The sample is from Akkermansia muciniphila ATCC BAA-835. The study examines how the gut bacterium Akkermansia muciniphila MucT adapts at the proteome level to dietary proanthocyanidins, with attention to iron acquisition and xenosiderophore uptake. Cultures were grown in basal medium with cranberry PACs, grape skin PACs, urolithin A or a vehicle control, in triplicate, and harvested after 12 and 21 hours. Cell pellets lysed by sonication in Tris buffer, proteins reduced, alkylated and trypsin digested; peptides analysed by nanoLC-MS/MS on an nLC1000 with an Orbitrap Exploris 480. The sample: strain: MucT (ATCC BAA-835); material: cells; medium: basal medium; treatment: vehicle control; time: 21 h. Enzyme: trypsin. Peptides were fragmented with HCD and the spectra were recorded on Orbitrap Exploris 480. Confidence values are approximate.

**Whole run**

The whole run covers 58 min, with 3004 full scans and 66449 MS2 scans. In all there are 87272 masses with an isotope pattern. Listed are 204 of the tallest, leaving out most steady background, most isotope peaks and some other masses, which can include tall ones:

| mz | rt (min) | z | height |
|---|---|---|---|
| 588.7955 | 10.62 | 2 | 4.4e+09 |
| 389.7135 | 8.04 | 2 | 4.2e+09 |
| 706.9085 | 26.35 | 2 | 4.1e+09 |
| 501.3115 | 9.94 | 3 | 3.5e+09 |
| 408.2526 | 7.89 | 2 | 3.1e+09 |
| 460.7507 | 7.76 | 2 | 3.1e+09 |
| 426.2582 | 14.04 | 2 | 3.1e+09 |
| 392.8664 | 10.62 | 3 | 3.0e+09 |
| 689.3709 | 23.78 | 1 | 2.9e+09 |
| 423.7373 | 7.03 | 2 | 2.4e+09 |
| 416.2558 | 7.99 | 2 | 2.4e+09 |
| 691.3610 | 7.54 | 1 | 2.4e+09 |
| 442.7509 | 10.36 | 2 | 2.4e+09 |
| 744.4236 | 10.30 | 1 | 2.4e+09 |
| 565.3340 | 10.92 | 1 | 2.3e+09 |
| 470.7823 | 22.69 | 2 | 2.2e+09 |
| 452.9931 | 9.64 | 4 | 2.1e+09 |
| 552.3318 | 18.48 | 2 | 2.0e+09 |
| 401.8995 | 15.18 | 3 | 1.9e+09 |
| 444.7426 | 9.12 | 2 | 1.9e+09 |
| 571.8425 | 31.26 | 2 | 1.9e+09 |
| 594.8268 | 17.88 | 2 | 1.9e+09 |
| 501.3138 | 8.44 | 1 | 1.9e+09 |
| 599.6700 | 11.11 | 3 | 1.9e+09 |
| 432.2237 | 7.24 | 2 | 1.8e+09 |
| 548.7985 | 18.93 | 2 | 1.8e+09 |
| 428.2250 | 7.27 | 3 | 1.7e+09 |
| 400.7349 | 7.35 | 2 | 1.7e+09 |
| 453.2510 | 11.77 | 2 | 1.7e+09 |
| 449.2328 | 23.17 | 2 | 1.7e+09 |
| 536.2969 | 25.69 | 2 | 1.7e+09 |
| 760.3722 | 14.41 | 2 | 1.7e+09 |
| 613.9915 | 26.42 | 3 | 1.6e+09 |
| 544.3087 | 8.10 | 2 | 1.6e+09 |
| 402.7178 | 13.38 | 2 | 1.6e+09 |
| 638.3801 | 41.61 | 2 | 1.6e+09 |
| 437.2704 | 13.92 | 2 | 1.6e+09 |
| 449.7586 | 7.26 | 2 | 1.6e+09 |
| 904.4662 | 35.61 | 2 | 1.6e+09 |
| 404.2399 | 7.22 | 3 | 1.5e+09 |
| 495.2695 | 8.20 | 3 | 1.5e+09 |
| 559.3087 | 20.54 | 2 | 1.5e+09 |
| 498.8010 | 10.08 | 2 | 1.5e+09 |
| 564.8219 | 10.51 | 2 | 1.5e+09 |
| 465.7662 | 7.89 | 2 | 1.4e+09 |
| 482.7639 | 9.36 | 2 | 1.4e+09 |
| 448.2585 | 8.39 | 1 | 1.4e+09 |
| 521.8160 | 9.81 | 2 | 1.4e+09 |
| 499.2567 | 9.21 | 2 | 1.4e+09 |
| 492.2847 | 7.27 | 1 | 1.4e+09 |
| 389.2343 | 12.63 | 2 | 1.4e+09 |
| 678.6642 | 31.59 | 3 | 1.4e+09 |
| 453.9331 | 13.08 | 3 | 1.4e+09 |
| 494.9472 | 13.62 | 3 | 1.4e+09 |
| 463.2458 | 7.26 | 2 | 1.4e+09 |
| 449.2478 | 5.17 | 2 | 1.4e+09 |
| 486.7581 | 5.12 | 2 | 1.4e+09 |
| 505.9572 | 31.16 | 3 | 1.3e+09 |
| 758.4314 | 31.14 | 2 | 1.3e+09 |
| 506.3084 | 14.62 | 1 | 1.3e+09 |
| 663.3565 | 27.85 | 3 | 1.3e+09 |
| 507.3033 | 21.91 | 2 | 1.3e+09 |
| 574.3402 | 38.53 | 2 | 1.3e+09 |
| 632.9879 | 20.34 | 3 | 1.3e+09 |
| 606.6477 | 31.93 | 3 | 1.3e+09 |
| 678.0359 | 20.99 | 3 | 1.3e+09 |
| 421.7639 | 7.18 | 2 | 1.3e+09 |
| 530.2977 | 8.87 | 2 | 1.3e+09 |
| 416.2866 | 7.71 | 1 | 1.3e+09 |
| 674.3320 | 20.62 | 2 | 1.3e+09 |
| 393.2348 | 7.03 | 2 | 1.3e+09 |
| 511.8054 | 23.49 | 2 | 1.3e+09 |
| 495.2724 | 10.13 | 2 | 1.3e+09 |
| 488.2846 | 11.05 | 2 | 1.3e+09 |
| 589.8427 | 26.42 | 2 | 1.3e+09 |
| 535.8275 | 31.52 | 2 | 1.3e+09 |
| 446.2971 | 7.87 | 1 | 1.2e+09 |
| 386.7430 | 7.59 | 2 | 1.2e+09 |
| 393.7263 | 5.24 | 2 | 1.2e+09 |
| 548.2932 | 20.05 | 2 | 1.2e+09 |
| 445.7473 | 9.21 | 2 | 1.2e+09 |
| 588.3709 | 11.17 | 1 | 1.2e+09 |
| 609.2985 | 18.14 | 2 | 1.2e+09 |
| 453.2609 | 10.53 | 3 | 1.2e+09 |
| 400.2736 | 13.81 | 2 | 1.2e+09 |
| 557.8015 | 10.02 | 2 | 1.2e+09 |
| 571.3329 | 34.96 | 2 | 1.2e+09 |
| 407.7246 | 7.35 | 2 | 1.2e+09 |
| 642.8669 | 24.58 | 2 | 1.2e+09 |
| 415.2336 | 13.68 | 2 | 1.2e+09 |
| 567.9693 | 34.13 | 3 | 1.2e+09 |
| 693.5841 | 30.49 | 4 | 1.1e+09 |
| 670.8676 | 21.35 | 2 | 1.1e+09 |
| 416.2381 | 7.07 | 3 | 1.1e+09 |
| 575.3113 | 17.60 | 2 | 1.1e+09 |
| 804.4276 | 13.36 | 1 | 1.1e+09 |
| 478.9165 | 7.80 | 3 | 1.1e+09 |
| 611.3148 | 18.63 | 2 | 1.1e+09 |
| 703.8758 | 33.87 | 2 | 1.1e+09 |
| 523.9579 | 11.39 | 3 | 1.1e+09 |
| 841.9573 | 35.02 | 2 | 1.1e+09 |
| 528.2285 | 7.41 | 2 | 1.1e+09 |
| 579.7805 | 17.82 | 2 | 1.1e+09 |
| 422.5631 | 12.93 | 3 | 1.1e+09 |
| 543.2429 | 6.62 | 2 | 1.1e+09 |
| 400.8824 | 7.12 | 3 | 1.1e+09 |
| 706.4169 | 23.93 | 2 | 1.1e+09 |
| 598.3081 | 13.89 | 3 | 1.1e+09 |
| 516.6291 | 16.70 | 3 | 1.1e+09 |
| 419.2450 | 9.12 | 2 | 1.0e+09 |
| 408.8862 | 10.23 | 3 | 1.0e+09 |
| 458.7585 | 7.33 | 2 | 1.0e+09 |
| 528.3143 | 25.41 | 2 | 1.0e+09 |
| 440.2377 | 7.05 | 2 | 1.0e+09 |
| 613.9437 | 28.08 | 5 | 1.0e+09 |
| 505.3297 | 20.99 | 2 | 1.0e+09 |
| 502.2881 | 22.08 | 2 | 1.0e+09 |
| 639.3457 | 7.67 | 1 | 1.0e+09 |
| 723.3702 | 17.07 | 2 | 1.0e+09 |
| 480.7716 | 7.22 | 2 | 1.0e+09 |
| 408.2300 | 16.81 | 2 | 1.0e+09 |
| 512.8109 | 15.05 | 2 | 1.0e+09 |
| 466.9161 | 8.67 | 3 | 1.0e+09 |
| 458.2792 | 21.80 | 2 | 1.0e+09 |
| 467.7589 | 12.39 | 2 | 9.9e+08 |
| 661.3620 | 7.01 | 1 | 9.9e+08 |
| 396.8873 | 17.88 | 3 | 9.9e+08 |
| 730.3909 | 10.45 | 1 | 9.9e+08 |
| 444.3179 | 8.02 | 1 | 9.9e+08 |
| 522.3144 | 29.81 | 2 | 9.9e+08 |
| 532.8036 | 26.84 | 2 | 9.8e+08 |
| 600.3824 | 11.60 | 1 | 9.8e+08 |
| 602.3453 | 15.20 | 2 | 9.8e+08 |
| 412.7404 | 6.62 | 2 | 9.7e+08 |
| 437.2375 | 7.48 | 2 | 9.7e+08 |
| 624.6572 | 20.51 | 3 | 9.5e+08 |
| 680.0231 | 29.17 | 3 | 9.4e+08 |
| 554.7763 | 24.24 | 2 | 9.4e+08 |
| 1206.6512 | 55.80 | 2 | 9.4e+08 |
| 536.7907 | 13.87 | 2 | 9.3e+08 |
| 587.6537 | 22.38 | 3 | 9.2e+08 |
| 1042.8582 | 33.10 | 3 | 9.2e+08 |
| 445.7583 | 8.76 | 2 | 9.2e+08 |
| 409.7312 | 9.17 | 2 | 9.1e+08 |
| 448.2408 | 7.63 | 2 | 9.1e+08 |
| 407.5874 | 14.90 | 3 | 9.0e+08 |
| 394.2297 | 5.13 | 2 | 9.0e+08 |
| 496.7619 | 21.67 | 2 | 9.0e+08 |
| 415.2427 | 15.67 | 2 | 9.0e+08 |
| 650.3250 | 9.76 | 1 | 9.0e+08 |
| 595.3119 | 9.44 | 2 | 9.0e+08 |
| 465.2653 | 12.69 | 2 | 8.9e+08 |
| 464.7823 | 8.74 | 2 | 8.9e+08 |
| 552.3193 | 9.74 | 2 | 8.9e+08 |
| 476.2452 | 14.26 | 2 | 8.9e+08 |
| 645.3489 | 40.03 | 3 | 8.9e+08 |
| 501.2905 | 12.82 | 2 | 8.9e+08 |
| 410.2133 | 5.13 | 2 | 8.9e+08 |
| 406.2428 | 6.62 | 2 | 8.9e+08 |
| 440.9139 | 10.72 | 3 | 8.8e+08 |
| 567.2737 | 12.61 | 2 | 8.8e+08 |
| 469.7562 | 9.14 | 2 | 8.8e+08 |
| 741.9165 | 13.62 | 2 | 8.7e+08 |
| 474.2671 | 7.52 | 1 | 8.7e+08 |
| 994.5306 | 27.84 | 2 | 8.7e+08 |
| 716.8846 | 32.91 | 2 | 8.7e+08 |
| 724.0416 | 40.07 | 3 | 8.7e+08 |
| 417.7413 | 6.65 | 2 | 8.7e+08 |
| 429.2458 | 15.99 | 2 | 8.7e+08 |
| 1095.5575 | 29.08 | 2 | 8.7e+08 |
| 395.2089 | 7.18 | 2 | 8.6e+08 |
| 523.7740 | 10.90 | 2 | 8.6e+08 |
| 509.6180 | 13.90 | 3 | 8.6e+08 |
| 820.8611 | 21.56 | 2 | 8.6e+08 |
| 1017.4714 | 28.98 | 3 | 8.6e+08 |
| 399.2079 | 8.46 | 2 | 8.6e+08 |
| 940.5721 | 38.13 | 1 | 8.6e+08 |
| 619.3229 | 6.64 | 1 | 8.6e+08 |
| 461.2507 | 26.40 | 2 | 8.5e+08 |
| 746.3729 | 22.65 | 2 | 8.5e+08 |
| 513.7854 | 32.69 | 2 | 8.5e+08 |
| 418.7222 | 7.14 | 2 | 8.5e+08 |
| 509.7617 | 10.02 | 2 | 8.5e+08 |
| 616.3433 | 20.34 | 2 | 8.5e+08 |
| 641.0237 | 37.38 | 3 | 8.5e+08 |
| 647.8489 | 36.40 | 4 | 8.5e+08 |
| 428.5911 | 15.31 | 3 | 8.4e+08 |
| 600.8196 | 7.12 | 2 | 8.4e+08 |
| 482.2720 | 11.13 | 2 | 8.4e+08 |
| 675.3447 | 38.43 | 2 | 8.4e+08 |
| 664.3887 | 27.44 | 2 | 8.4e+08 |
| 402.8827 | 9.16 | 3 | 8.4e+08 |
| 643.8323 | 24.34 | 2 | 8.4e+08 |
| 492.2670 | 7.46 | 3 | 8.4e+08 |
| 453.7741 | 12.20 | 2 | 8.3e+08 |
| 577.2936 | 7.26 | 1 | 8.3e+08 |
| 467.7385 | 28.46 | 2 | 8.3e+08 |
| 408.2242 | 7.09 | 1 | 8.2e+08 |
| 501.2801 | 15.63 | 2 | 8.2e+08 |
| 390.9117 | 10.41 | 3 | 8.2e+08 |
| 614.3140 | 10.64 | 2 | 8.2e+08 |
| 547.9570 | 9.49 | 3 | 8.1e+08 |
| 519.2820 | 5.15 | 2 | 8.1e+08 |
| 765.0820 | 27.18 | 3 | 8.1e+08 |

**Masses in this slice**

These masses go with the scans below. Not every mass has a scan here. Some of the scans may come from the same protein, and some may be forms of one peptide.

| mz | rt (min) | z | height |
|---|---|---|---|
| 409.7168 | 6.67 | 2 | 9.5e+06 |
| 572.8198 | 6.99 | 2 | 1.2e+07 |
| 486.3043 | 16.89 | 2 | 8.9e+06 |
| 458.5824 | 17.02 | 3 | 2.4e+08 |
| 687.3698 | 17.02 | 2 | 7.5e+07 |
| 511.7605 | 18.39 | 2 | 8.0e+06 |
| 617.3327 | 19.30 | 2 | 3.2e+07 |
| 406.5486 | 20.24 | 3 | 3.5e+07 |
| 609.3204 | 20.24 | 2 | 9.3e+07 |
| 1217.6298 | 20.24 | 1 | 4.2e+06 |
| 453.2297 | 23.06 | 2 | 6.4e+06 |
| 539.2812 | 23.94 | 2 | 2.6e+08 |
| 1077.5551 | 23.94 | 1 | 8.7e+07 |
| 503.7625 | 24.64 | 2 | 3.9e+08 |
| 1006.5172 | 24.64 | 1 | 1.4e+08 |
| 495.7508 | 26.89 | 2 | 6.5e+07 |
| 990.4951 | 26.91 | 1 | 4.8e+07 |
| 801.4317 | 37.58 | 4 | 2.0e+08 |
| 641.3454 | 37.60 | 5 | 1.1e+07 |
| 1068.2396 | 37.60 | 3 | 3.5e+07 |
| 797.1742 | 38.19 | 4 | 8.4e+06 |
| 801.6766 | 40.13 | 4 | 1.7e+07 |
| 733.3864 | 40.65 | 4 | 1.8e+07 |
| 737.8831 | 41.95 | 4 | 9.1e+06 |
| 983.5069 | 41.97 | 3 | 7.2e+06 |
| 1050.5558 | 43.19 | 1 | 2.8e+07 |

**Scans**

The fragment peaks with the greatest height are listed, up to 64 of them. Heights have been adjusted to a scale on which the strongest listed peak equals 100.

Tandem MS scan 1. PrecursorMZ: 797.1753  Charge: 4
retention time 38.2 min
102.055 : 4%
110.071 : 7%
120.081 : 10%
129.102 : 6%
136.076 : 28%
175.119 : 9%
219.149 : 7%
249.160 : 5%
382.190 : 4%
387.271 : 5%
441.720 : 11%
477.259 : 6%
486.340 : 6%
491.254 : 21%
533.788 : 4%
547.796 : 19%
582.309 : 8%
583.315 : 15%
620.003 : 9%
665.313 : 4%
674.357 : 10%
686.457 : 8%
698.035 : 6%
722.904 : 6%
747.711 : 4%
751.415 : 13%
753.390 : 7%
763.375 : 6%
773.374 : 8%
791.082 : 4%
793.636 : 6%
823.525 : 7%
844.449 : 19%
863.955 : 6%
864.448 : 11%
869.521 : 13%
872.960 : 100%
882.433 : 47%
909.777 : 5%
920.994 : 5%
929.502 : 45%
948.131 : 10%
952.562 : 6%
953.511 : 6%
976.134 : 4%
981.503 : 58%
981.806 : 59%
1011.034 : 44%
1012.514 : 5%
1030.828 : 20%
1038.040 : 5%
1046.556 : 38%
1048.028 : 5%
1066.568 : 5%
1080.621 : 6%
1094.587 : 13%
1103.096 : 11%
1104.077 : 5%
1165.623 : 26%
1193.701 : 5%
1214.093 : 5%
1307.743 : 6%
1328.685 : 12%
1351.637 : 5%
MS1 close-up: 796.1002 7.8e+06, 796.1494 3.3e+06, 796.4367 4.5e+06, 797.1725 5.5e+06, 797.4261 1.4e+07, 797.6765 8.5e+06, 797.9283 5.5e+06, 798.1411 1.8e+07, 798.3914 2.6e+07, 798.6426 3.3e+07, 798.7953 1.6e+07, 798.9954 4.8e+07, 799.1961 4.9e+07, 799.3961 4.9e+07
Fragment assignments: 175.119 (y1 +R); 387.271 (y3 +LV); 486.340 (y4 +V); 686.457 (y6 +SI); 952.562 (y8 +EH); 1080.621 (y9 +Q); 1193.701 (y10 +L); 1307.743 (y11 +N); 722.904 (y12^2 +H); 751.415 (y13^2 +G); 844.449 (y15^2 +GE); 872.960 (y16^2 +G); 582.309 (y16^3); 929.502 (y17^2 +I); 620.003 (y17^3); 1011.034 (y18^2 +Y); 674.357 (y18^3); 1046.556 (y19^2 +A); 698.035 (y19^3); 1103.096 (y20^2 +I); 753.390 (b7); 882.433 (b8 +E); 441.720 (b8^2); 981.503 (b9 +V); 491.254 (b9^2); 1094.587 (b10 +I); 547.796 (b10^2); 1165.623 (b11 +A); 583.315 (b11^2); 1328.685 (b12 +Y); 863.955 (y16-18^2); 864.448 (y16-17^2); 920.994 (y17-17^2); 1038.040 (y19-17^2); 120.081 (b2-17^2); 953.511 (a9); 102.055 (imm(E)); 110.071 (imm(H)); 136.076 (imm(Y))
Best match: VRLTN(-nh3)GEEVIAYIGGEGHNLQEHSIVLVR
Match confidence: medium, 65%
Protein: Small ribosomal subunit protein uS12 (rpsL, B2UMU4), if the peptide is right

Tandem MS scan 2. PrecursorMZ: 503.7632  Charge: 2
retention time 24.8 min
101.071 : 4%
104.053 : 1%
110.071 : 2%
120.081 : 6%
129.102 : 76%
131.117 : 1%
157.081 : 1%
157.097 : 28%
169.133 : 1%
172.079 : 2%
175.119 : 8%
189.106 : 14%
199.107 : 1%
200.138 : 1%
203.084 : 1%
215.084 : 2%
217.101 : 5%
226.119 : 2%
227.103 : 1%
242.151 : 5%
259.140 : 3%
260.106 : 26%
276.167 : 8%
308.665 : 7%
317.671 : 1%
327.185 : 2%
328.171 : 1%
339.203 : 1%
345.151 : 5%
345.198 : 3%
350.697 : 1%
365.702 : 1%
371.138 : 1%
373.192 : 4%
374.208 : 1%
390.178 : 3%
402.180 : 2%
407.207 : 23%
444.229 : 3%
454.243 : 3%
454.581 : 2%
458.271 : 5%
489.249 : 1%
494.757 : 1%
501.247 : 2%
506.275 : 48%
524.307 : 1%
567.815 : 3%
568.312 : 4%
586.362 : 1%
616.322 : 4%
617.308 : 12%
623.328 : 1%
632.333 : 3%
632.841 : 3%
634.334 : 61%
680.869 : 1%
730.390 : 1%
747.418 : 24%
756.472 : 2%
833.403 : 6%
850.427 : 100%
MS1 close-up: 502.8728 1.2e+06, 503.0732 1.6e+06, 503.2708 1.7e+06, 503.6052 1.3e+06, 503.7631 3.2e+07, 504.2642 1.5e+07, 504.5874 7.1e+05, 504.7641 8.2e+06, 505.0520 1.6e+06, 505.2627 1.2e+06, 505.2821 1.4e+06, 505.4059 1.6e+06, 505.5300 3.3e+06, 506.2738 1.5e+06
Fragment assignments: 175.119 (y1 +R); 276.167 (y2 +T); 407.207 (y3 +M); 506.275 (y4 +V); 634.334 (y5 +Q); 317.671 (y5^2); 747.418 (y6 +L); 850.427 (y7 +C); 157.097 (b2 +GV); 260.106 (b3 +C); 373.192 (b4 +L); 501.247 (b5 +Q); 259.140 (y2-17); 390.178 (y3-17); 489.249 (y4-17); 616.322 (y5-18); 617.308 (y5-17); 308.665 (y5-18^2); 730.390 (y6-17); 365.702 (y6-17^2); 833.403 (y7-17); 129.102 (a2); 345.198 (a4); 494.757 (parent-18^2); 189.106 (int(CL-28)); 203.084 (int(VC)); 217.101 (int(CL)); 242.151 (int(LQ)); 444.229 (int(VCLQ)); 101.071 (imm(Q)); 104.053 (imm(M))
Best match: GVCLQVMTR
Match confidence: high, 99%
Protein: Small ribosomal subunit protein uS12 (rpsL, B2UMU4)

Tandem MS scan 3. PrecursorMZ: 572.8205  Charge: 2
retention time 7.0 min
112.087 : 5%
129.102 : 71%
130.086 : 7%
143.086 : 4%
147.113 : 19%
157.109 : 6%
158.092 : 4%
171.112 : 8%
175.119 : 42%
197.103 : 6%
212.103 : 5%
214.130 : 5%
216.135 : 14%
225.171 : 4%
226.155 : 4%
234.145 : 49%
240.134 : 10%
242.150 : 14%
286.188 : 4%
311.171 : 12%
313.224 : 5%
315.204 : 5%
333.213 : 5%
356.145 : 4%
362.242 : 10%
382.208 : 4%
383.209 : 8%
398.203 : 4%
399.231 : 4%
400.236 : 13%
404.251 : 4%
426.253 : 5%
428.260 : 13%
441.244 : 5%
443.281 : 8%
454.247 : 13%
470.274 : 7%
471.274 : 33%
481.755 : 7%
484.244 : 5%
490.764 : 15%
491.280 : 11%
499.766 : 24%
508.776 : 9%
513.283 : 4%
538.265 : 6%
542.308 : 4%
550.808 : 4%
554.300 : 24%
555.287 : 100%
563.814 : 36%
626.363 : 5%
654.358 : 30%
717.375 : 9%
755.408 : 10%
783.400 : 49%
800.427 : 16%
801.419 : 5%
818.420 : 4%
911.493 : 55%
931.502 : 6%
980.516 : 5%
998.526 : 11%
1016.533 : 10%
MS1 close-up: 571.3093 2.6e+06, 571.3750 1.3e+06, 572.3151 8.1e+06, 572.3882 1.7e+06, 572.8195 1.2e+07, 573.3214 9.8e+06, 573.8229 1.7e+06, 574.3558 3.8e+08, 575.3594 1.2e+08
Fragment assignments: 147.113 (y1 +K); 234.145 (y2 +S); 362.242 (y3 +K); 491.280 (y4 +E); 717.375 (y6 +PE); 818.420 (y7 +T); 931.502 (y8 +I); 214.130 (b2 +GR); 428.260 (b4 +IT); 654.358 (b6 +PE); 783.400 (b7 +E); 911.493 (b8 +K); 998.526 (b9 +S); 499.766 (b9^2); 129.102 (y1-18); 130.086 (y1-17); 216.135 (y2-18); 197.103 (b2-17); 980.516 (b9-18); 490.764 (b9-18^2); 626.363 (a6); 755.408 (a7); 563.814 (parent-18^2); 356.145 (int(PEE)); 112.087 (imm(R-17))
Best match: GRITPEEKSK
Match confidence: high, 99%
Protein: Small ribosomal subunit protein uS12 (rpsL, B2UMU4)

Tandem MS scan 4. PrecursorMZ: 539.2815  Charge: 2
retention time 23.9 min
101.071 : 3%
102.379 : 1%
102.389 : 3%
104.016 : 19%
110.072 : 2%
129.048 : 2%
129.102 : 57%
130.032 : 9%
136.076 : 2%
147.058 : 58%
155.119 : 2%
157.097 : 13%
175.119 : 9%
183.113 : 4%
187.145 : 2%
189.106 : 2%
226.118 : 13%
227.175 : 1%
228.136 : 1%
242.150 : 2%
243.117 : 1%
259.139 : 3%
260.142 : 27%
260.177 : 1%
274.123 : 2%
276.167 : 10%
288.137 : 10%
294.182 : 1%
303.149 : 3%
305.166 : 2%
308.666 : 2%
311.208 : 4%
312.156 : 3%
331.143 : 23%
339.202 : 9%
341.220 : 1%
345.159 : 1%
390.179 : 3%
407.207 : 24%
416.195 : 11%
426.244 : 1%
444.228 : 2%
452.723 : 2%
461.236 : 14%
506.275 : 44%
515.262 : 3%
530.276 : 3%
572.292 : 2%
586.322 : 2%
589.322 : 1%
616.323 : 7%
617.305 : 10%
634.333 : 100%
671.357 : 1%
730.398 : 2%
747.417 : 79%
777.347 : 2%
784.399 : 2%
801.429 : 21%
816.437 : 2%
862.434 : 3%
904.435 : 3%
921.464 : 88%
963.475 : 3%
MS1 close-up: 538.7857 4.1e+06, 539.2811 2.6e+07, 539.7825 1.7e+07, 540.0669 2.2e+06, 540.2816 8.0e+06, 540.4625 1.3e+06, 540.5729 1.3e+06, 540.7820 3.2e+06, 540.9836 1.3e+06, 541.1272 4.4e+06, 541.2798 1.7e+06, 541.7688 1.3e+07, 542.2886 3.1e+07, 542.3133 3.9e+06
Relative to scan 2, this peptide measures about 71.04 Da heavier. The peaks in common include scan 2's b2, y1, y2, y3, y4, y5 and y6. Shifted by that mass: that scan's b3 to 331.143, b4 to 444.228, y7 to 921.464.
Fragment assignments: 175.119 (y1 +R); 276.167 (y2 +T); 407.207 (y3 +M); 506.275 (y4 +V); 634.333 (y5 +Q); 747.417 (y6 +L); 921.464 (y7 +C(pam)); 461.236 (y7^2); 157.097 (b2 +GV); 331.143 (b3 +C(pam)); 444.228 (b4 +L); 671.357 (b6 +QV); 259.139 (y2-17); 390.179 (y3-17); 616.323 (y5-18); 617.305 (y5-17); 308.666 (y5-18^2); 730.398 (y6-17); 904.435 (y7-17); 452.723 (y7-17^2); 129.102 (a2); 303.149 (a3); 530.276 (parent-18^2); 228.136 (int(QV)); 242.150 (int(LQ)); 260.142 (int(C(pam)L-28)); 274.123 (int(VC(pam))); 288.137 (int(C(pam)L)); 341.220 (int(LQV)); 416.195 (int(C(pam)LQ)); 515.262 (int(VC(pam)LQ)); 101.071 (imm(Q))
Best match: GVC(pam)LQVMTR
Match confidence: fairly high, 90%
Protein: Small ribosomal subunit protein uS12 (rpsL, B2UMU4)

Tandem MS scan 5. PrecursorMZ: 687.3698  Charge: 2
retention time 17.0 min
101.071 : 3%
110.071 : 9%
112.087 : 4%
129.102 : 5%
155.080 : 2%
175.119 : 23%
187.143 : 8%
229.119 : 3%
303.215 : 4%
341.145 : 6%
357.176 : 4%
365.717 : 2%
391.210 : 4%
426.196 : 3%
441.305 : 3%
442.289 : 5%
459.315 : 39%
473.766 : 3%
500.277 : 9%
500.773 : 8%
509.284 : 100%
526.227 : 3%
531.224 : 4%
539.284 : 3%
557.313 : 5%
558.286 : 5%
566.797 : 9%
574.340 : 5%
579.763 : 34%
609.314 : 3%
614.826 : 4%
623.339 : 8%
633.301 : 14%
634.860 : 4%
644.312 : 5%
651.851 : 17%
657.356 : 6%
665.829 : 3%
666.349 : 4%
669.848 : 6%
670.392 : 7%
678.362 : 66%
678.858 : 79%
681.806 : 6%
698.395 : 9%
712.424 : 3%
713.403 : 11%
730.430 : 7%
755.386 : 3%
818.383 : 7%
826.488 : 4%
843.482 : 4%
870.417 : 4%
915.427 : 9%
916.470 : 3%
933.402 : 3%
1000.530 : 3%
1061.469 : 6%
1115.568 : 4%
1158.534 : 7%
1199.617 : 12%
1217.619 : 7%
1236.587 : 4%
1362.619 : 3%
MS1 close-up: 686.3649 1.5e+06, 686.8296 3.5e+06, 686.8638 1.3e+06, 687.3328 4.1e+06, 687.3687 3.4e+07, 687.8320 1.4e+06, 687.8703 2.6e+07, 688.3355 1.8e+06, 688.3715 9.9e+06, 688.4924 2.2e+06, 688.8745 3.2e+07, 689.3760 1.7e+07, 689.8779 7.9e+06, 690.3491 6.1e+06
Fragment assignments: 175.119 (y1 +R); 459.315 (y3 +KR); 574.340 (y4 +D); 730.430 (y6 +GV); 365.717 (y6^2); 509.284 (y8^2 +C(pam)L); 566.797 (y9^2 +D); 623.339 (y10^2 +L); 357.176 (b4); 531.224 (b5 +C(pam)); 644.312 (b6 +L); 915.427 (b9 +GVD); 1199.617 (b11 +KR); 441.305 (y3-18); 442.289 (y3-17); 557.313 (y4-17); 712.424 (y6-18); 713.403 (y6-17); 826.488 (y7-17); 1000.530 (y8-17); 500.277 (y8-18^2); 500.773 (y8-17^2); 1115.568 (y9-17); 558.286 (y9-17^2); 614.826 (y10-17^2); 101.071 (a2); 678.362 (parent-18^2); 678.858 (parent-17^2); 229.119 (int(LD)); 112.087 (imm(R-17))
Best match: GALDC(pam)LGVDKRR
Match confidence: fairly high, 90%
Protein: Small ribosomal subunit protein uS12 (rpsL, B2UMU4)

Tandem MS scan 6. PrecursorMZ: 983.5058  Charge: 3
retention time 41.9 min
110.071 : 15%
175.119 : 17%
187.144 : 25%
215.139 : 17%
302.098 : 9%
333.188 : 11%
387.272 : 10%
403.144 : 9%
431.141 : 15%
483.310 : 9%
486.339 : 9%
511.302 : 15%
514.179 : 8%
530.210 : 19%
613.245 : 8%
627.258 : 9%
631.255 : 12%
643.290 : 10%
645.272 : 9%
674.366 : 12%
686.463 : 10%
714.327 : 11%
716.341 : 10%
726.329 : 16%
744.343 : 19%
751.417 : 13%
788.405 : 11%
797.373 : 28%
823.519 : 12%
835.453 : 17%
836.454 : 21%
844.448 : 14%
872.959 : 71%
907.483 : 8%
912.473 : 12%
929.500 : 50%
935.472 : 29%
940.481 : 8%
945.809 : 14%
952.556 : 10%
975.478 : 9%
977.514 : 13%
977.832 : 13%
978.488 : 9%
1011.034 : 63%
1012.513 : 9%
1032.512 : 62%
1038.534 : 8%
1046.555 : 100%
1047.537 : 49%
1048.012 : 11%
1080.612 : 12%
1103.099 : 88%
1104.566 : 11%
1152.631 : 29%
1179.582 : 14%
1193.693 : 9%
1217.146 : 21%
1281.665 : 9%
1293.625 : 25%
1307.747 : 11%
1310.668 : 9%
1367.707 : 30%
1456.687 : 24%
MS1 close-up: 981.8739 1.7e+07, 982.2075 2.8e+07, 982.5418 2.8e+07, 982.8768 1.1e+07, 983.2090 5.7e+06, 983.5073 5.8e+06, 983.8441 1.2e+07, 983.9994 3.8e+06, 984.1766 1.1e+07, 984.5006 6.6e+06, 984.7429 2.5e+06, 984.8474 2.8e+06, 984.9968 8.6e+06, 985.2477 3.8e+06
Fragment assignments: 175.119 (y1 +R); 387.272 (y3 +LV); 486.339 (y4 +V); 686.463 (y6 +SI); 823.519 (y7 +H); 952.556 (y8 +E); 1080.612 (y9 +Q); 1193.693 (y10 +L); 1307.747 (y11 +N); 751.417 (y13^2 +GH); 844.448 (y15^2 +GE); 872.959 (y16^2 +G); 929.500 (y17^2 +I); 1011.034 (y18^2 +Y); 1046.555 (y19^2 +A); 1103.099 (y20^2 +I); 1152.631 (y21^2 +V); 1217.146 (y22^2 +E); 1281.665 (y23^2 +E); 1367.707 (y25^2 +N(deam)G); 945.809 (y26^3 +T); 215.139 (b2 +LT); 645.272 (b6); 744.343 (b7 +V); 835.453 (y15-18^2); 627.258 (b6-18); 726.329 (b7-18); 187.144 (a2); 977.514 (parent-18^3); 977.832 (parent-17^3); 302.098 (int(N(deam)GE)); 403.144 (int(TN(deam)GE)); 431.141 (int(N(deam)GEE)); 110.071 (imm(H))
Best match: LTN(deam)GEEVIAYIGGEGHNLQEHSIVLVR
Match confidence: fairly high, 85%
Protein: Small ribosomal subunit protein uS12 (rpsL, B2UMU4)

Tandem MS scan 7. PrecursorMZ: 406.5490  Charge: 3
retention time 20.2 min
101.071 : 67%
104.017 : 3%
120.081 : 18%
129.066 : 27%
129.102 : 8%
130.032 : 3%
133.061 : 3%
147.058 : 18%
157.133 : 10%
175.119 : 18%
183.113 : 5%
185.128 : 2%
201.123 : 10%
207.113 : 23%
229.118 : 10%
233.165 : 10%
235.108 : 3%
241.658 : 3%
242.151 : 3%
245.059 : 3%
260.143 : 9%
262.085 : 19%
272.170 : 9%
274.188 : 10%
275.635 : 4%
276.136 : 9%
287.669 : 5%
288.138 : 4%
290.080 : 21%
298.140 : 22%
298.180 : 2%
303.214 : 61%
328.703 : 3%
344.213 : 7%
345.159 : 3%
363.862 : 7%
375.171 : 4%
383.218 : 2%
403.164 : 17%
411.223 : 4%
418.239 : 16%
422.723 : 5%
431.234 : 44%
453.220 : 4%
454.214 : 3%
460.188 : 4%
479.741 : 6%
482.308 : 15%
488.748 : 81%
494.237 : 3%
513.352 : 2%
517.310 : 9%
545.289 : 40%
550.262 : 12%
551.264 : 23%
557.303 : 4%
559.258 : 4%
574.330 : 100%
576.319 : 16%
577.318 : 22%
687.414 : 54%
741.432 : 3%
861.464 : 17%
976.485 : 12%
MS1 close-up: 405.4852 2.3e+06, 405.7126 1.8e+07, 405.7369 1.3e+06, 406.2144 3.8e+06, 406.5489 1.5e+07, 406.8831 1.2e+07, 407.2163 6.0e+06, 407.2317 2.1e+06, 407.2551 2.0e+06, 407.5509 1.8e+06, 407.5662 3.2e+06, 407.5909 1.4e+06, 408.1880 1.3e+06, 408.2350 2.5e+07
Relative to scan 5, the neutral mass is about 156.10 Da lighter. Shared peaks include scan 5's y1. Shifted by that mass, divided by the ion's charge: that scan's y3 to 303.214 (y2 here), y4 to 418.239 (y3 here), y6 to 574.330 (y5 here), y6^2 to 287.669 (y5^2 here), y8^2 to 431.234 (y7^2 here).
Fragment assignments: 175.119 (y1 +R); 303.214 (y2 +K); 418.239 (y3 +D); 517.310 (y4 +V); 574.330 (y5 +G); 287.669 (y5^2); 687.414 (y6 +L); 344.213 (y6^2); 861.464 (y7 +C(pam)); 431.234 (y7^2); 976.485 (y8 +D); 488.748 (y8^2); 545.289 (y9^2 +L); 363.862 (y9^3); 129.066 (b2 +GA); 242.151 (b3 +L); 557.303 (y5-17); 422.723 (y7-17^2); 479.741 (y8-18^2); 101.071 (a2); 157.133 (int(AL-28)); 185.128 (int(AL)); 201.123 (int(LD-28)); 229.118 (int(LD)); 260.143 (int(C(pam)L-28)); 262.085 (int(DC(pam)-28)); 288.138 (int(C(pam)L)); 290.080 (int(DC(pam))); 345.159 (int(C(pam)LG)); 403.164 (int(LDC(pam))); 460.188 (int(DC(pam)LG))
Best match: GALDC(pam)LGVDKR
Match confidence: fairly high, 90%
Protein: Small ribosomal subunit protein uS12 (rpsL, B2UMU4)

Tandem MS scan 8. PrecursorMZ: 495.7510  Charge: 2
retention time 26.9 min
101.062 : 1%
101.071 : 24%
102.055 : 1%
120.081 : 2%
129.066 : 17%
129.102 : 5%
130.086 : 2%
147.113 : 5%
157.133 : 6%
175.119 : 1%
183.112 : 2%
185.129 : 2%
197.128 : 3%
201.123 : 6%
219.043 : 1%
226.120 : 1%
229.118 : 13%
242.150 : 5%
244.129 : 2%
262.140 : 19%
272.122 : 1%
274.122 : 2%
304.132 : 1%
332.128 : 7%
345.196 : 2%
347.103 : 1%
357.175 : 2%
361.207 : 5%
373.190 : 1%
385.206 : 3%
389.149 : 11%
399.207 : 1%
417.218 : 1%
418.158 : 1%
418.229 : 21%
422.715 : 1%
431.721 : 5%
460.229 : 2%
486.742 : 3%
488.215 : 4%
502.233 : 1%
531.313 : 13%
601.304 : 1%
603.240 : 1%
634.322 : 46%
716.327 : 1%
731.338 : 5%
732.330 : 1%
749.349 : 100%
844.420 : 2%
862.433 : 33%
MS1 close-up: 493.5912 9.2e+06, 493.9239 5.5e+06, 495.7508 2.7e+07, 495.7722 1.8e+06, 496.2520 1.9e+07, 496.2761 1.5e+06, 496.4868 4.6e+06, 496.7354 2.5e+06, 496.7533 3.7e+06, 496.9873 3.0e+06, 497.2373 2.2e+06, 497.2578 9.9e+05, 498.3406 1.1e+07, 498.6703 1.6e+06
Relative to scan 7, the neutral mass is about 227.14 Da lighter. Shared peaks include that scan's b2 and b3. Moved by the same mass, divided by the ion's charge: scan 7's y7 to 634.322 (y6 here), y8 to 749.349 (y7 here), y9^2 to 431.721 (y8^2 here).
Fragment assignments: 147.113 (y1 +K); 262.140 (y2 +D); 361.207 (y3 +V); 418.229 (y4 +G); 531.313 (y5 +L); 634.322 (y6 +C); 749.349 (y7 +D); 862.433 (y8 +L); 431.721 (y8^2); 129.066 (b2 +GA); 242.150 (b3 +L); 357.175 (b4 +D); 129.102 (y1-18); 130.086 (y1-17); 244.129 (y2-18); 731.338 (y7-18); 732.330 (y7-17); 844.420 (y8-18); 422.715 (y8-18^2); 101.071 (a2); 486.742 (parent-18^2); 157.133 (int(AL-28)); 185.129 (int(AL)); 201.123 (int(LD-28)); 219.043 (int(DC)); 229.118 (int(LD)); 272.122 (int(GVD)); 274.122 (int(CLG)); 332.128 (int(LDC)); 373.190 (int(CLGV)); 385.206 (int(LGVD)); 389.149 (int(DCLG))
Best match: GALDCLGVDK
Match confidence: high, 99%
Protein: Small ribosomal subunit protein uS12 (rpsL, B2UMU4)

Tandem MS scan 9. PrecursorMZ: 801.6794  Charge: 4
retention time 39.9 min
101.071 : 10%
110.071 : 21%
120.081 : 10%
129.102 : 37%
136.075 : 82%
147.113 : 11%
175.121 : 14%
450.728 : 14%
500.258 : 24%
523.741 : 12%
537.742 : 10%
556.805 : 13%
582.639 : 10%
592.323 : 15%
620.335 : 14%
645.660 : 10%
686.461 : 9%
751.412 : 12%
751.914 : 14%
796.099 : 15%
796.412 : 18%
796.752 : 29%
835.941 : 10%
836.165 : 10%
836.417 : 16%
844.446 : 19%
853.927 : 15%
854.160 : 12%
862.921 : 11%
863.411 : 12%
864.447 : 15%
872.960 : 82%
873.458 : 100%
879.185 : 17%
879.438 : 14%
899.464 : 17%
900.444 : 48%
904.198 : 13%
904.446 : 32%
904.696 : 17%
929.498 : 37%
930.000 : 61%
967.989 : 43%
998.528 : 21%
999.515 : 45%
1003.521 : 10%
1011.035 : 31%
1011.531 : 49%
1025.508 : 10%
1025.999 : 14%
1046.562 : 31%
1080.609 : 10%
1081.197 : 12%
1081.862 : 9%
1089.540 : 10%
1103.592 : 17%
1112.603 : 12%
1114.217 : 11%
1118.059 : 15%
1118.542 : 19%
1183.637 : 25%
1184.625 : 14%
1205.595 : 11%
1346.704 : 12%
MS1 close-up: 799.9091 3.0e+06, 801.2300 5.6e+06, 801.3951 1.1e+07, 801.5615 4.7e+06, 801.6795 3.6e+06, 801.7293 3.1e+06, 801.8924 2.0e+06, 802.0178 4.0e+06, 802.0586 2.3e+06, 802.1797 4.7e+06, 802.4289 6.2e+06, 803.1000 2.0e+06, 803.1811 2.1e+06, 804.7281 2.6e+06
Compared with scan 6, this peptide measures about 255.19 Da heavier. Recurring here: that scan's y6, y9, y13^2, y15^2, y16^2, y17^2, y18^2 and y19^2. Moved by the same mass: scan 6's b7 to 999.515 (b9 here).
Fragment assignments: 175.121 (y1 +R); 686.461 (y6); 1080.609 (y9 +QEH); 751.412 (y13^2); 844.446 (y15^2 +GE); 872.960 (y16^2 +G); 929.498 (y17^2 +I); 1011.035 (y18^2 +Y); 1046.562 (y19^2 +A); 900.444 (b8); 450.728 (b8^2); 999.515 (b9 +V); 500.258 (b9^2); 1112.603 (b10 +I); 556.805 (b10^2); 1183.637 (b11 +A); 592.323 (b11^2); 1346.704 (b12 +Y); 835.941 (y15-17^2); 864.447 (y16-17^2); 120.081 (b2-17^2); 1118.059 (b21-17^2); 101.071 (imm(Q)); 110.071 (imm(H)); 136.075 (imm(Y)); 751.914 (y13^2 M+1); 873.458 (y16^2 M+1); 930.000 (y17^2 M+1); 1011.531 (y18^2 M+1)
Best match: VRLTN(deam)GEEVIAYIGGEGHNLQEHSIVLVR
Match confidence: medium, 80%
Protein: Small ribosomal subunit protein uS12 (rpsL, B2UMU4), if the peptide is right

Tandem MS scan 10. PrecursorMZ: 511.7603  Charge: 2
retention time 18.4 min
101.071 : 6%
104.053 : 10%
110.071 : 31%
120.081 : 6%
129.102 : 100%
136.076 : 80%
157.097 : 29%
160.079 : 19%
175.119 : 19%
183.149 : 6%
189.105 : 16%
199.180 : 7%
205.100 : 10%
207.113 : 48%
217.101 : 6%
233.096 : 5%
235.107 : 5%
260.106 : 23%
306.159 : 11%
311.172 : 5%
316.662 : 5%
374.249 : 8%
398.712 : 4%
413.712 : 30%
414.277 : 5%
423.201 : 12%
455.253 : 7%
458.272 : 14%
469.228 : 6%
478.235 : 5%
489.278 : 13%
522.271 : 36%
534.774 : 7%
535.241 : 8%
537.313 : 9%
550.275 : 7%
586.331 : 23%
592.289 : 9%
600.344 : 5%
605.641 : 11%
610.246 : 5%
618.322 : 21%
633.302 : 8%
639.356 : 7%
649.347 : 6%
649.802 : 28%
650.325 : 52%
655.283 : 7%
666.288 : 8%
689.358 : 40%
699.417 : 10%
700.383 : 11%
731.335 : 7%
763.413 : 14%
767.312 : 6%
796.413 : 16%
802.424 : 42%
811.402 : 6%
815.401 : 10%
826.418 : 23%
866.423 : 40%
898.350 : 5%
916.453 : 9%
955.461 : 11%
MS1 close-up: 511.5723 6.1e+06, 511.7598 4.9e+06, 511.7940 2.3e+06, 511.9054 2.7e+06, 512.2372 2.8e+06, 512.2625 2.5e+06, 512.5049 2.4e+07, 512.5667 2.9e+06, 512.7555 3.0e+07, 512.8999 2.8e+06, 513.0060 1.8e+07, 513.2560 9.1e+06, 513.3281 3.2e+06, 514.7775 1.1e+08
Relative to scan 2, the neutral mass is about 15.99 Da heavier. Recurring here: that scan's b2, b3 and y1. Moved by the same mass: that scan's y3 to 423.201, y4 to 522.271, y5 to 650.325, y6 to 763.413, y7 to 866.423.
Fragment assignments: 175.119 (y1 +R); 423.201 (y3 +M(ox)T); 522.271 (y4 +V); 650.325 (y5 +Q); 763.413 (y6 +L); 866.423 (y7 +C); 157.097 (b2 +GV); 260.106 (b3 +C); 458.272 (y4-64); 586.331 (y5-64); 633.302 (y5-17); 316.662 (y5-18^2); 699.417 (y6-64); 802.424 (y7-64); 129.102 (a2); 101.071 (imm(Q)); 104.053 (imm(M))
Best match: GVCLQVM(ox)TR
Match confidence: high, 99%
Protein: Small ribosomal subunit protein uS12 (rpsL, B2UMU4)
Likely interfering peptide: MTPEEKKTWTDYYAKR, 4+, precursor 512.50. Ions: 233.096 (b2); 374.249 (y3); 537.313 (y4); 700.383 (y5); 815.401 (y6); 916.453 (y7)

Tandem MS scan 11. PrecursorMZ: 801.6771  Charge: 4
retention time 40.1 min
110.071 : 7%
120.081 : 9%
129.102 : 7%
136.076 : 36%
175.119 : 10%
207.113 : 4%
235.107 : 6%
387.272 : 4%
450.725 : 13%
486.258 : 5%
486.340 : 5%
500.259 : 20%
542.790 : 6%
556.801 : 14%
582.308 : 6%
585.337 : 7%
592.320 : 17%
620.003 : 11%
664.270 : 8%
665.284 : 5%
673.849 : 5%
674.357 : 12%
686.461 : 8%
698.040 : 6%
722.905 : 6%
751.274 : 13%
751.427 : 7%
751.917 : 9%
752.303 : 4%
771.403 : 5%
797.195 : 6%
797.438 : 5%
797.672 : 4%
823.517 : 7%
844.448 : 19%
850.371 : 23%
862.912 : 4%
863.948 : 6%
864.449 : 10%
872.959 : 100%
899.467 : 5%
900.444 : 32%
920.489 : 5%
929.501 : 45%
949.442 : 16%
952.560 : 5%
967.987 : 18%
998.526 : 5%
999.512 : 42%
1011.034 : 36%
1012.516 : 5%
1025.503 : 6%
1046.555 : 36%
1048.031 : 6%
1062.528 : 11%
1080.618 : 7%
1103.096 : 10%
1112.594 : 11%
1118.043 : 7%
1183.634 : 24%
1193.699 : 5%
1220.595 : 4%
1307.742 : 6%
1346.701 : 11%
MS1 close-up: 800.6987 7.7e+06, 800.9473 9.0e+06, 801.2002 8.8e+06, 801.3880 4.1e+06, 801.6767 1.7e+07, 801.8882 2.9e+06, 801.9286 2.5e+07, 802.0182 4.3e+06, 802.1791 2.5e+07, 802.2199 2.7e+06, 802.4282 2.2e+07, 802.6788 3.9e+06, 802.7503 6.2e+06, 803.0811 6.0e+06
Compared with scan 6, this peptide measures about 255.18 Da heavier. The peaks in common include that scan's y10, y11, y15^2, y16^2, y17^2, y18^2, y19^2 and y20^2. Shifted by that mass: that scan's b6 to 900.444 (b8 here), b7 to 999.512 (b9 here).
Fragment assignments: 175.119 (y1 +R); 387.272 (y3 +LV); 486.340 (y4 +V); 686.461 (y6 +SI); 823.517 (y7 +H); 952.560 (y8 +E); 1080.618 (y9 +Q); 1193.699 (y10 +L); 1307.742 (y11 +N); 722.905 (y12^2 +H); 844.448 (y15^2 +GEG); 872.959 (y16^2 +G); 582.308 (y16^3); 929.501 (y17^2 +I); 620.003 (y17^3); 1011.034 (y18^2 +Y); 674.357 (y18^3); 1046.555 (y19^2 +A); 698.040 (y19^3); 1103.096 (y20^2 +I); 585.337 (b5); 771.403 (b7 +GE); 900.444 (b8 +E); 450.725 (b8^2); 999.512 (b9 +V); 500.259 (b9^2); 1112.594 (b10 +I); 556.801 (b10^2); 1183.634 (b11 +A); 592.320 (b11^2); 1346.701 (b12 +Y); 673.849 (b12^2); 863.948 (y16-18^2); 864.449 (y16-17^2); 920.489 (y17-18^2); 120.081 (b2-17^2); 207.113 (int(AY-28)); 235.107 (int(AY)); 110.071 (imm(H)); 136.076 (imm(Y))
Best match: VRLTN(deam)GEEVIAYIGGEGHNLQEHSIVLVR
Match confidence: fairly high, 95%
Protein: Small ribosomal subunit protein uS12 (rpsL, B2UMU4)

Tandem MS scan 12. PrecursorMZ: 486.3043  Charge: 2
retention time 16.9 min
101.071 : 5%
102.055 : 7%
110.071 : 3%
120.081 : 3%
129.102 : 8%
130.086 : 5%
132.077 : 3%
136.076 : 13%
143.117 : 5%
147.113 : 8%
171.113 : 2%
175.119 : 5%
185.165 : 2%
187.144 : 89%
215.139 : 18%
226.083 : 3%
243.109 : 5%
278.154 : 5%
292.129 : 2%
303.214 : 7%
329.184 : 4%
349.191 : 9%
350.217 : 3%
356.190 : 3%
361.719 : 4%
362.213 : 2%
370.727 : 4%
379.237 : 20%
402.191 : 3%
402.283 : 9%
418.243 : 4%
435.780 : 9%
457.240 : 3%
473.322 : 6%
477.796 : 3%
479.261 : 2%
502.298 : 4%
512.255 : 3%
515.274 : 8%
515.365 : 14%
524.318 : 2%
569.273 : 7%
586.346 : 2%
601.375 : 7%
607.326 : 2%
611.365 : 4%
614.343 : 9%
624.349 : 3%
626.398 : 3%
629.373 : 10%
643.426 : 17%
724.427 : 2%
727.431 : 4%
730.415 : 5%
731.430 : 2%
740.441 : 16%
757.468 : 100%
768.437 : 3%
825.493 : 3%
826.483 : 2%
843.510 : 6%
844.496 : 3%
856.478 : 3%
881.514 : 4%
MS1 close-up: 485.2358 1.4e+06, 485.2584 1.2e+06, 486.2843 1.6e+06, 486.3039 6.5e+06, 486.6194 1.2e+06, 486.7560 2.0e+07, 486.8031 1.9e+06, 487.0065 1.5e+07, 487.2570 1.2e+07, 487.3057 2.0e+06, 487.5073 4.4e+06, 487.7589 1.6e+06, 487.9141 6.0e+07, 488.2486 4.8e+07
Fragment assignments: 147.113 (y1 +K); 303.214 (y2 +R); 402.283 (y3 +V); 515.365 (y4 +L); 643.426 (y5 +Q); 757.468 (y6 +N); 379.237 (y6^2); 435.780 (y7^2 +I); 215.139 (b2 +TI); 329.184 (b3 +N); 457.240 (b4 +Q); 825.493 (b7 +LVR); 129.102 (y1-18); 130.086 (y1-17); 626.398 (y5-17); 740.441 (y6-17); 370.727 (y6-17^2); 187.144 (a2); 243.109 (int(NQ)); 356.190 (int(INQ)); 101.071 (imm(Q))
Best match: TINQLVRK
Match confidence: high, 99%
Protein: Small ribosomal subunit protein uS12 (rpsL, B2UMU4)

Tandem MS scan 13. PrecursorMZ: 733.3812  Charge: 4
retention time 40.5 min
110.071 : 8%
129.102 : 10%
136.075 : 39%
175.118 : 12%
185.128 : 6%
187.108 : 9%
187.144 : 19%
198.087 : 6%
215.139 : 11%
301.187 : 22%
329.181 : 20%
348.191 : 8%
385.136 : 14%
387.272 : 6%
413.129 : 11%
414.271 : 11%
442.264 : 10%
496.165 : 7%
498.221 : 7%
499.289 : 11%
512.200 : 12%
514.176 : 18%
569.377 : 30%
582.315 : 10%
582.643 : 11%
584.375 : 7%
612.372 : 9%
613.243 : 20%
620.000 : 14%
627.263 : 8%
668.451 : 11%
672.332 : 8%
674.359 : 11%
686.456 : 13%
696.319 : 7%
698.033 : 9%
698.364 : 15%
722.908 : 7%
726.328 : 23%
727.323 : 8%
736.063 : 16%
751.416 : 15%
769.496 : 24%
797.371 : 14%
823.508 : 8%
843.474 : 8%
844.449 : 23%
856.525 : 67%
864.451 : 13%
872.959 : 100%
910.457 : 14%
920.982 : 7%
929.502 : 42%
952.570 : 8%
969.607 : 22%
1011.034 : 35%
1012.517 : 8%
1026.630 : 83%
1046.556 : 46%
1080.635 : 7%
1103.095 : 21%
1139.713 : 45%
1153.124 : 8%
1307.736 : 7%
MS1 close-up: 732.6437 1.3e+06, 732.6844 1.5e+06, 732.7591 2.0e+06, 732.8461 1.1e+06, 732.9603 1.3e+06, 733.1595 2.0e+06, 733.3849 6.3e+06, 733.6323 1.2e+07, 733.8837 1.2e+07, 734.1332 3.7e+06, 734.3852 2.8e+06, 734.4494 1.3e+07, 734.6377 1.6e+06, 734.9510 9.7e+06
Against scan 6, the neutral mass is about 18.00 Da lighter. Shared peaks include that scan's y11, y13^2, y15^2, y16^2, y17^2, y18^2, y19^2 and y20^2. Moved by the same mass: that scan's b6 to 627.263, b7 to 726.328.
Fragment assignments: 175.118 (y1 +R); 387.272 (y3 +LV); 686.456 (y6 +SIV); 823.508 (y7 +H); 952.570 (y8 +E); 1080.635 (y9 +Q); 1307.736 (y11 +NL); 722.908 (y12^2 +H); 751.416 (y13^2 +G); 844.449 (y15^2 +GE); 872.959 (y16^2 +G); 582.315 (y16^3); 929.502 (y17^2 +I); 620.000 (y17^3); 1011.034 (y18^2 +Y); 674.359 (y18^3); 1046.556 (y19^2 +A); 698.033 (y19^3); 1103.095 (y20^2 +I); 215.139 (b2 +LT); 498.221 (b5 +N(-nh3)GE); 627.263 (b6 +E); 726.328 (b7 +V); 910.457 (b9 +IA); 668.451 (y6-18); 864.451 (y16-17^2); 920.982 (y17-17^2); 187.144 (a2); 185.128 (int(IA)); 348.191 (int(IAY)); 385.136 (int(TN(-nh3)GE)); 413.129 (int(N(-nh3)GEE)); 110.071 (imm(H)); 136.075 (imm(Y)); 698.364 (y19^3 M+1)
Best match: LTN(-nh3)GEEVIAYIGGEGHNLQEHSIVLVR
Match confidence: medium, 65%
Protein: Small ribosomal subunit protein uS12 (rpsL, B2UMU4), if the peptide is right

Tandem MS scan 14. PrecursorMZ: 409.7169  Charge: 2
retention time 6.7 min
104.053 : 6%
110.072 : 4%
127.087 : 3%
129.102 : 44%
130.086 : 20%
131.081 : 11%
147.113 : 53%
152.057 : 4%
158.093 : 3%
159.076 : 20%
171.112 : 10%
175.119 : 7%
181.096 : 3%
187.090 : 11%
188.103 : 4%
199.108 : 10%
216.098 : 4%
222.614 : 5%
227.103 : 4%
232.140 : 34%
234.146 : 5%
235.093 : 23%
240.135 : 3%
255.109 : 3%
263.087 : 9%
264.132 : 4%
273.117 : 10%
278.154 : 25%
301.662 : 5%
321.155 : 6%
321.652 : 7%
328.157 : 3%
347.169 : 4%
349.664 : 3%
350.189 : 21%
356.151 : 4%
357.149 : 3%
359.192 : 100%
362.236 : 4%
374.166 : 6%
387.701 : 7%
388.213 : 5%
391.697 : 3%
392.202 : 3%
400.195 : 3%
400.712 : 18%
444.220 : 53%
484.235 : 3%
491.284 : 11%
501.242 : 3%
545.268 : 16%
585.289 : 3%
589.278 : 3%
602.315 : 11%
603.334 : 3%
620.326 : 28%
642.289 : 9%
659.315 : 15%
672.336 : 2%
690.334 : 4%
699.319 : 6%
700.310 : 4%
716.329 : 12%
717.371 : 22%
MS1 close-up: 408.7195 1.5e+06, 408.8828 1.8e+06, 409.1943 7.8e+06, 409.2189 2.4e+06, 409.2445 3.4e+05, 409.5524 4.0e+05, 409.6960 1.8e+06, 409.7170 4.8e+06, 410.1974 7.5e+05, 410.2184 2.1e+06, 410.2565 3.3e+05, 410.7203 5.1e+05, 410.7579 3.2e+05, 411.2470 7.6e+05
Against scan 3, the neutral mass is about 326.21 Da lighter. Shared peaks include that scan's y1, y2, y3, y4 and y6. Moved by the same mass: that scan's b8 to 585.289 (b5 here).
Fragment assignments: 147.113 (y1 +K); 234.146 (y2 +S); 362.236 (y3 +K); 491.284 (y4 +E); 620.326 (y5 +E); 717.371 (y6 +P); 359.192 (y6^2); 199.108 (b2 +TP); 585.289 (b5 +EEK); 129.102 (y1-18); 130.086 (y1-17); 602.315 (y5-18); 301.662 (y5-18^2); 350.189 (y6-18^2); 181.096 (b2-18); 171.112 (a2); 400.712 (parent-18^2); 227.103 (int(PE))
Best match: TPEEKSK
Match confidence: high, 99%
Protein: Small ribosomal subunit protein uS12 (rpsL, B2UMU4)

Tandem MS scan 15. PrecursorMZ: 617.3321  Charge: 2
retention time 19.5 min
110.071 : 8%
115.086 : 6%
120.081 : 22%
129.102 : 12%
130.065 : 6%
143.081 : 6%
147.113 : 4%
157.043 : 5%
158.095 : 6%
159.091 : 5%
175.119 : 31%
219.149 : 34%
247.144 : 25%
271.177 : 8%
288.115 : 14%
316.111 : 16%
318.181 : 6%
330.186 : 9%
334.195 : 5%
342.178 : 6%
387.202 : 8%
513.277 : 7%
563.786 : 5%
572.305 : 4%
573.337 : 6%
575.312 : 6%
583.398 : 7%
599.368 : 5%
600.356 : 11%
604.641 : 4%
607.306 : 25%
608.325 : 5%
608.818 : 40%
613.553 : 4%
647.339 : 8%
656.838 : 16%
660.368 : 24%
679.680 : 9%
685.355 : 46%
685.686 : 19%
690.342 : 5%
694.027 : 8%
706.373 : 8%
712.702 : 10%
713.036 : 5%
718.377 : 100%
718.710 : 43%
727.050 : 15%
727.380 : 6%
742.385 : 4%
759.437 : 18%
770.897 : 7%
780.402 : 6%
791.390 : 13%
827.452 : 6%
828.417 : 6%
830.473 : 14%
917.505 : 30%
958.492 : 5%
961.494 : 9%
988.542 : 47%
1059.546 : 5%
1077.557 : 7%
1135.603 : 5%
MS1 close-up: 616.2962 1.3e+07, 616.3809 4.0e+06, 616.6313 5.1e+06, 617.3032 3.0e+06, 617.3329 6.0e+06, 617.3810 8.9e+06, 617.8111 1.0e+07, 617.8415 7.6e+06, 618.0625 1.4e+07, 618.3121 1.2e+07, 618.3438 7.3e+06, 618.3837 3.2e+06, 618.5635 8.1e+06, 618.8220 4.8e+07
Fragment assignments: 175.119 (y1 +R); 1077.557 (y9); 827.452 (b7); 958.492 (b8 +M); 1059.546 (b9 +T); 158.095 (y1-17); 608.325 (parent-18^2); 608.818 (parent-17^2)
Best match: RGVC(pam)LQVMTR
Match confidence: very low, 35%
Protein: Small ribosomal subunit protein uS12 (rpsL, B2UMU4), if the peptide is right

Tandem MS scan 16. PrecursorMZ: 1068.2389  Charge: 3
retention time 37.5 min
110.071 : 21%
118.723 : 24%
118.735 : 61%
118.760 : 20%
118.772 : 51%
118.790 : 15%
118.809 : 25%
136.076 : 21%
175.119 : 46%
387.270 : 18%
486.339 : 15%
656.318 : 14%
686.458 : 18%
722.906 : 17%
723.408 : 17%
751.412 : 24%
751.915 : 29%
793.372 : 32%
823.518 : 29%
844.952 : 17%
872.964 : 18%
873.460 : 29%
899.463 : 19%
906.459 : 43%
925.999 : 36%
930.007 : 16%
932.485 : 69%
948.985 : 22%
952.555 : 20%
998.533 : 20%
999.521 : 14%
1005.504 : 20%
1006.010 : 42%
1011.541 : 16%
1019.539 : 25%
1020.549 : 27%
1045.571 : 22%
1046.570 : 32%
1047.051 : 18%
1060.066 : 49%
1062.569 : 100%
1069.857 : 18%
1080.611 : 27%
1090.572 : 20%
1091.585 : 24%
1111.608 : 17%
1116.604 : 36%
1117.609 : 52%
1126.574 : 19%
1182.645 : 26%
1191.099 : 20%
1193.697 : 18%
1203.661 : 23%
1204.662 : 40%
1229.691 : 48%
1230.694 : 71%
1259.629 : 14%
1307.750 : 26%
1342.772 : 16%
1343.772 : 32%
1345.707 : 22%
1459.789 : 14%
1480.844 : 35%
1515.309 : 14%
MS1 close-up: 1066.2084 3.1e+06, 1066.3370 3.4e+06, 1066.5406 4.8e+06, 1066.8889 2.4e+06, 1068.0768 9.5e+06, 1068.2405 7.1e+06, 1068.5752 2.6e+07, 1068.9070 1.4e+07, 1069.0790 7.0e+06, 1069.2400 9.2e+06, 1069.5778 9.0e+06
Against scan 11, this peptide measures about 0.98 Da lighter. Shared peaks include that scan's y6, y7, y8, y9, y10, y11, y12^2 and y16^2. Moved by the same mass: that scan's b8 to 899.463, b9 to 998.533, b10 to 1111.608, b11 to 1182.645, b12 to 1345.707.
Fragment assignments: 175.119 (y1 +R); 387.270 (y3 +LV); 486.339 (y4 +V); 686.458 (y6 +SI); 823.518 (y7 +H); 952.555 (y8 +E); 1080.611 (y9 +Q); 1193.697 (y10 +L); 1307.750 (y11 +N); 722.906 (y12^2 +H); 751.412 (y13^2 +G); 872.964 (y16^2 +GGE); 899.463 (b8); 998.533 (b9 +V); 1111.608 (b10 +I); 1182.645 (b11 +A); 1345.707 (b12 +Y); 1005.504 (b19^2); 1062.569 (parent-17^3); 110.071 (imm(H)); 136.076 (imm(Y)); 723.408 (y12^2 M+1); 751.915 (y13^2 M+1); 873.460 (y16^2 M+1); 1006.010 (b19^2 M+1)
Best match: VRLTNGEEVIAYIGGEGHNLQEHSIVLVR
Match confidence: high, 99%
Protein: Small ribosomal subunit protein uS12 (rpsL, B2UMU4)
Likely interfering peptide: WVNQQHIIALPAEEFALR, 2+, precursor 1068.08. Ions: 656.318 (b5); 793.372 (b6); 906.459 (b7); 932.485 (y8); 1019.539 (b8); 1045.571 (y9); 1090.572 (b9); 1116.604 (y10); 1203.661 (b10); 1229.691 (y11); 1342.772 (y12)

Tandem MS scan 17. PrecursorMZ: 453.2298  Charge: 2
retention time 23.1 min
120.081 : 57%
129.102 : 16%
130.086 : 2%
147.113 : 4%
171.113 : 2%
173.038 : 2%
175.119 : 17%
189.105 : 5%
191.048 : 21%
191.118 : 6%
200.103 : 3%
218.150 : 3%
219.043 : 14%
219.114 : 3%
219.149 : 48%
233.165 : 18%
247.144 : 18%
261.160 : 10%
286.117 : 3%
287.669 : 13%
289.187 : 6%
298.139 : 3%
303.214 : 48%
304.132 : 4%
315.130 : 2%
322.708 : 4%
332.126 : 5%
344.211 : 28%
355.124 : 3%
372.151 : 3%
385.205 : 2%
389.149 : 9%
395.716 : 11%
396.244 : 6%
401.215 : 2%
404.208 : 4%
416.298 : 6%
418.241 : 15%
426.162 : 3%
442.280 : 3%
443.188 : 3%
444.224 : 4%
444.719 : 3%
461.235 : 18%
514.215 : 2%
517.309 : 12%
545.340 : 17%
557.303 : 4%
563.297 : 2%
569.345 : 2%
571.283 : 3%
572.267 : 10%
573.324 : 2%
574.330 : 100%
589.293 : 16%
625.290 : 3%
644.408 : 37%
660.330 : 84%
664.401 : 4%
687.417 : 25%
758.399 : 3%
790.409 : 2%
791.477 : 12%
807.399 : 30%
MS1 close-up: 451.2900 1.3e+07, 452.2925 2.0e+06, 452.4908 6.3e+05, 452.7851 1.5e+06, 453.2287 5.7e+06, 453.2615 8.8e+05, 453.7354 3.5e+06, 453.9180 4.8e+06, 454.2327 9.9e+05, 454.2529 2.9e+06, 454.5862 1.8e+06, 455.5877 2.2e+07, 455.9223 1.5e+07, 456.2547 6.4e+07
Compared with scan 7, the neutral mass is about 312.18 Da lighter. Shared peaks include scan 7's y1, y2, y3, y4, y5, y5^2, y6 and y6^2.
Fragment assignments: 175.119 (y1 +R); 303.214 (y2 +K); 418.241 (y3 +D); 517.309 (y4 +V); 574.330 (y5 +G); 287.669 (y5^2); 687.417 (y6 +L); 344.211 (y6^2); 395.716 (y7^2 +C); 219.043 (b2 +DC); 332.126 (b3 +L); 389.149 (b4 +G); 401.215 (y3-17); 557.303 (y5-17); 191.048 (a2); 304.132 (a3); 444.224 (parent-18^2); 444.719 (parent-17^2); 171.113 (int(LG)); 385.205 (int(LGVD))
Best match: DCLGVDKR
Match confidence: high, 99%
Protein: Small ribosomal subunit protein uS12 (rpsL, B2UMU4)

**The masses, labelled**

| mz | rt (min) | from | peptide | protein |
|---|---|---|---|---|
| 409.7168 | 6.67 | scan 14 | TPEEKSK | rpsL |
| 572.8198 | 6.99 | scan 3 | GRITPEEKSK | rpsL |
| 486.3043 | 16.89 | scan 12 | TINQLVRK | rpsL |
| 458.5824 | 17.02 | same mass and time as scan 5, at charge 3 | GALDC(pam)LGVDKRR | rpsL |
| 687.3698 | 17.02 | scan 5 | GALDC(pam)LGVDKRR | rpsL |
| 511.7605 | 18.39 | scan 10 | GVCLQVM(ox)TR | rpsL |
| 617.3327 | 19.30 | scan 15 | RGVC(pam)LQVMTR (only a guess) | rpsL, if the peptide is right |
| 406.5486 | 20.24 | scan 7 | GALDC(pam)LGVDKR | rpsL |
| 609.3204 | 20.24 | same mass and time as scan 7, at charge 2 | GALDC(pam)LGVDKR | rpsL |
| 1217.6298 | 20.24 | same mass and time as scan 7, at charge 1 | GALDC(pam)LGVDKR | rpsL |
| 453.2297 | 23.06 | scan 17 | DCLGVDKR | rpsL |
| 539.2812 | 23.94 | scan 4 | GVC(pam)LQVMTR | rpsL |
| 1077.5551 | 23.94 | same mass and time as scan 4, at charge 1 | GVC(pam)LQVMTR | rpsL |
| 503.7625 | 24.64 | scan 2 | GVCLQVMTR | rpsL |
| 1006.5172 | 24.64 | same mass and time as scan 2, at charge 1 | GVCLQVMTR | rpsL |
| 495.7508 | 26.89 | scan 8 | GALDCLGVDK | rpsL |
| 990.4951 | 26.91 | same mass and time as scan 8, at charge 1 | GALDCLGVDK | rpsL |
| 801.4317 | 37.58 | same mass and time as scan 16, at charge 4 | VRLTNGEEVIAYIGGEGHNLQEHSIVLVR | rpsL |
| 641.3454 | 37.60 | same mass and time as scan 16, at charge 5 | VRLTNGEEVIAYIGGEGHNLQEHSIVLVR | rpsL |
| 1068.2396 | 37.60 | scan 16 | VRLTNGEEVIAYIGGEGHNLQEHSIVLVR | rpsL |
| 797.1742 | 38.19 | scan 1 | VRLTN(-nh3)GEEVIAYIGGEGHNLQEHSIVLVR (uncertain) | rpsL, if the peptide is right |
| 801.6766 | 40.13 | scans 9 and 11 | VRLTN(deam)GEEVIAYIGGEGHNLQEHSIVLVR | rpsL |
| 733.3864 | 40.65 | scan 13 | LTN(-nh3)GEEVIAYIGGEGHNLQEHSIVLVR (uncertain) | rpsL, if the peptide is right |
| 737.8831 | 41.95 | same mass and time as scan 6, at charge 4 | LTN(deam)GEEVIAYIGGEGHNLQEHSIVLVR | rpsL |
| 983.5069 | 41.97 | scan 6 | LTN(deam)GEEVIAYIGGEGHNLQEHSIVLVR | rpsL |
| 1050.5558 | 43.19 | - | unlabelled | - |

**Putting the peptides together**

- Scans 2, 3, 4, 5, 6, 7, 8, 10, 11, 12, 14, 16 and 17: 10 peptides of Small ribosomal subunit protein uS12 (rpsL, B2UMU4). These scans cover residues 3-20, 32-40, 55-83 and 100-111 of its 127 residues. Scans 1, 9, 13 and 15 may belong here too.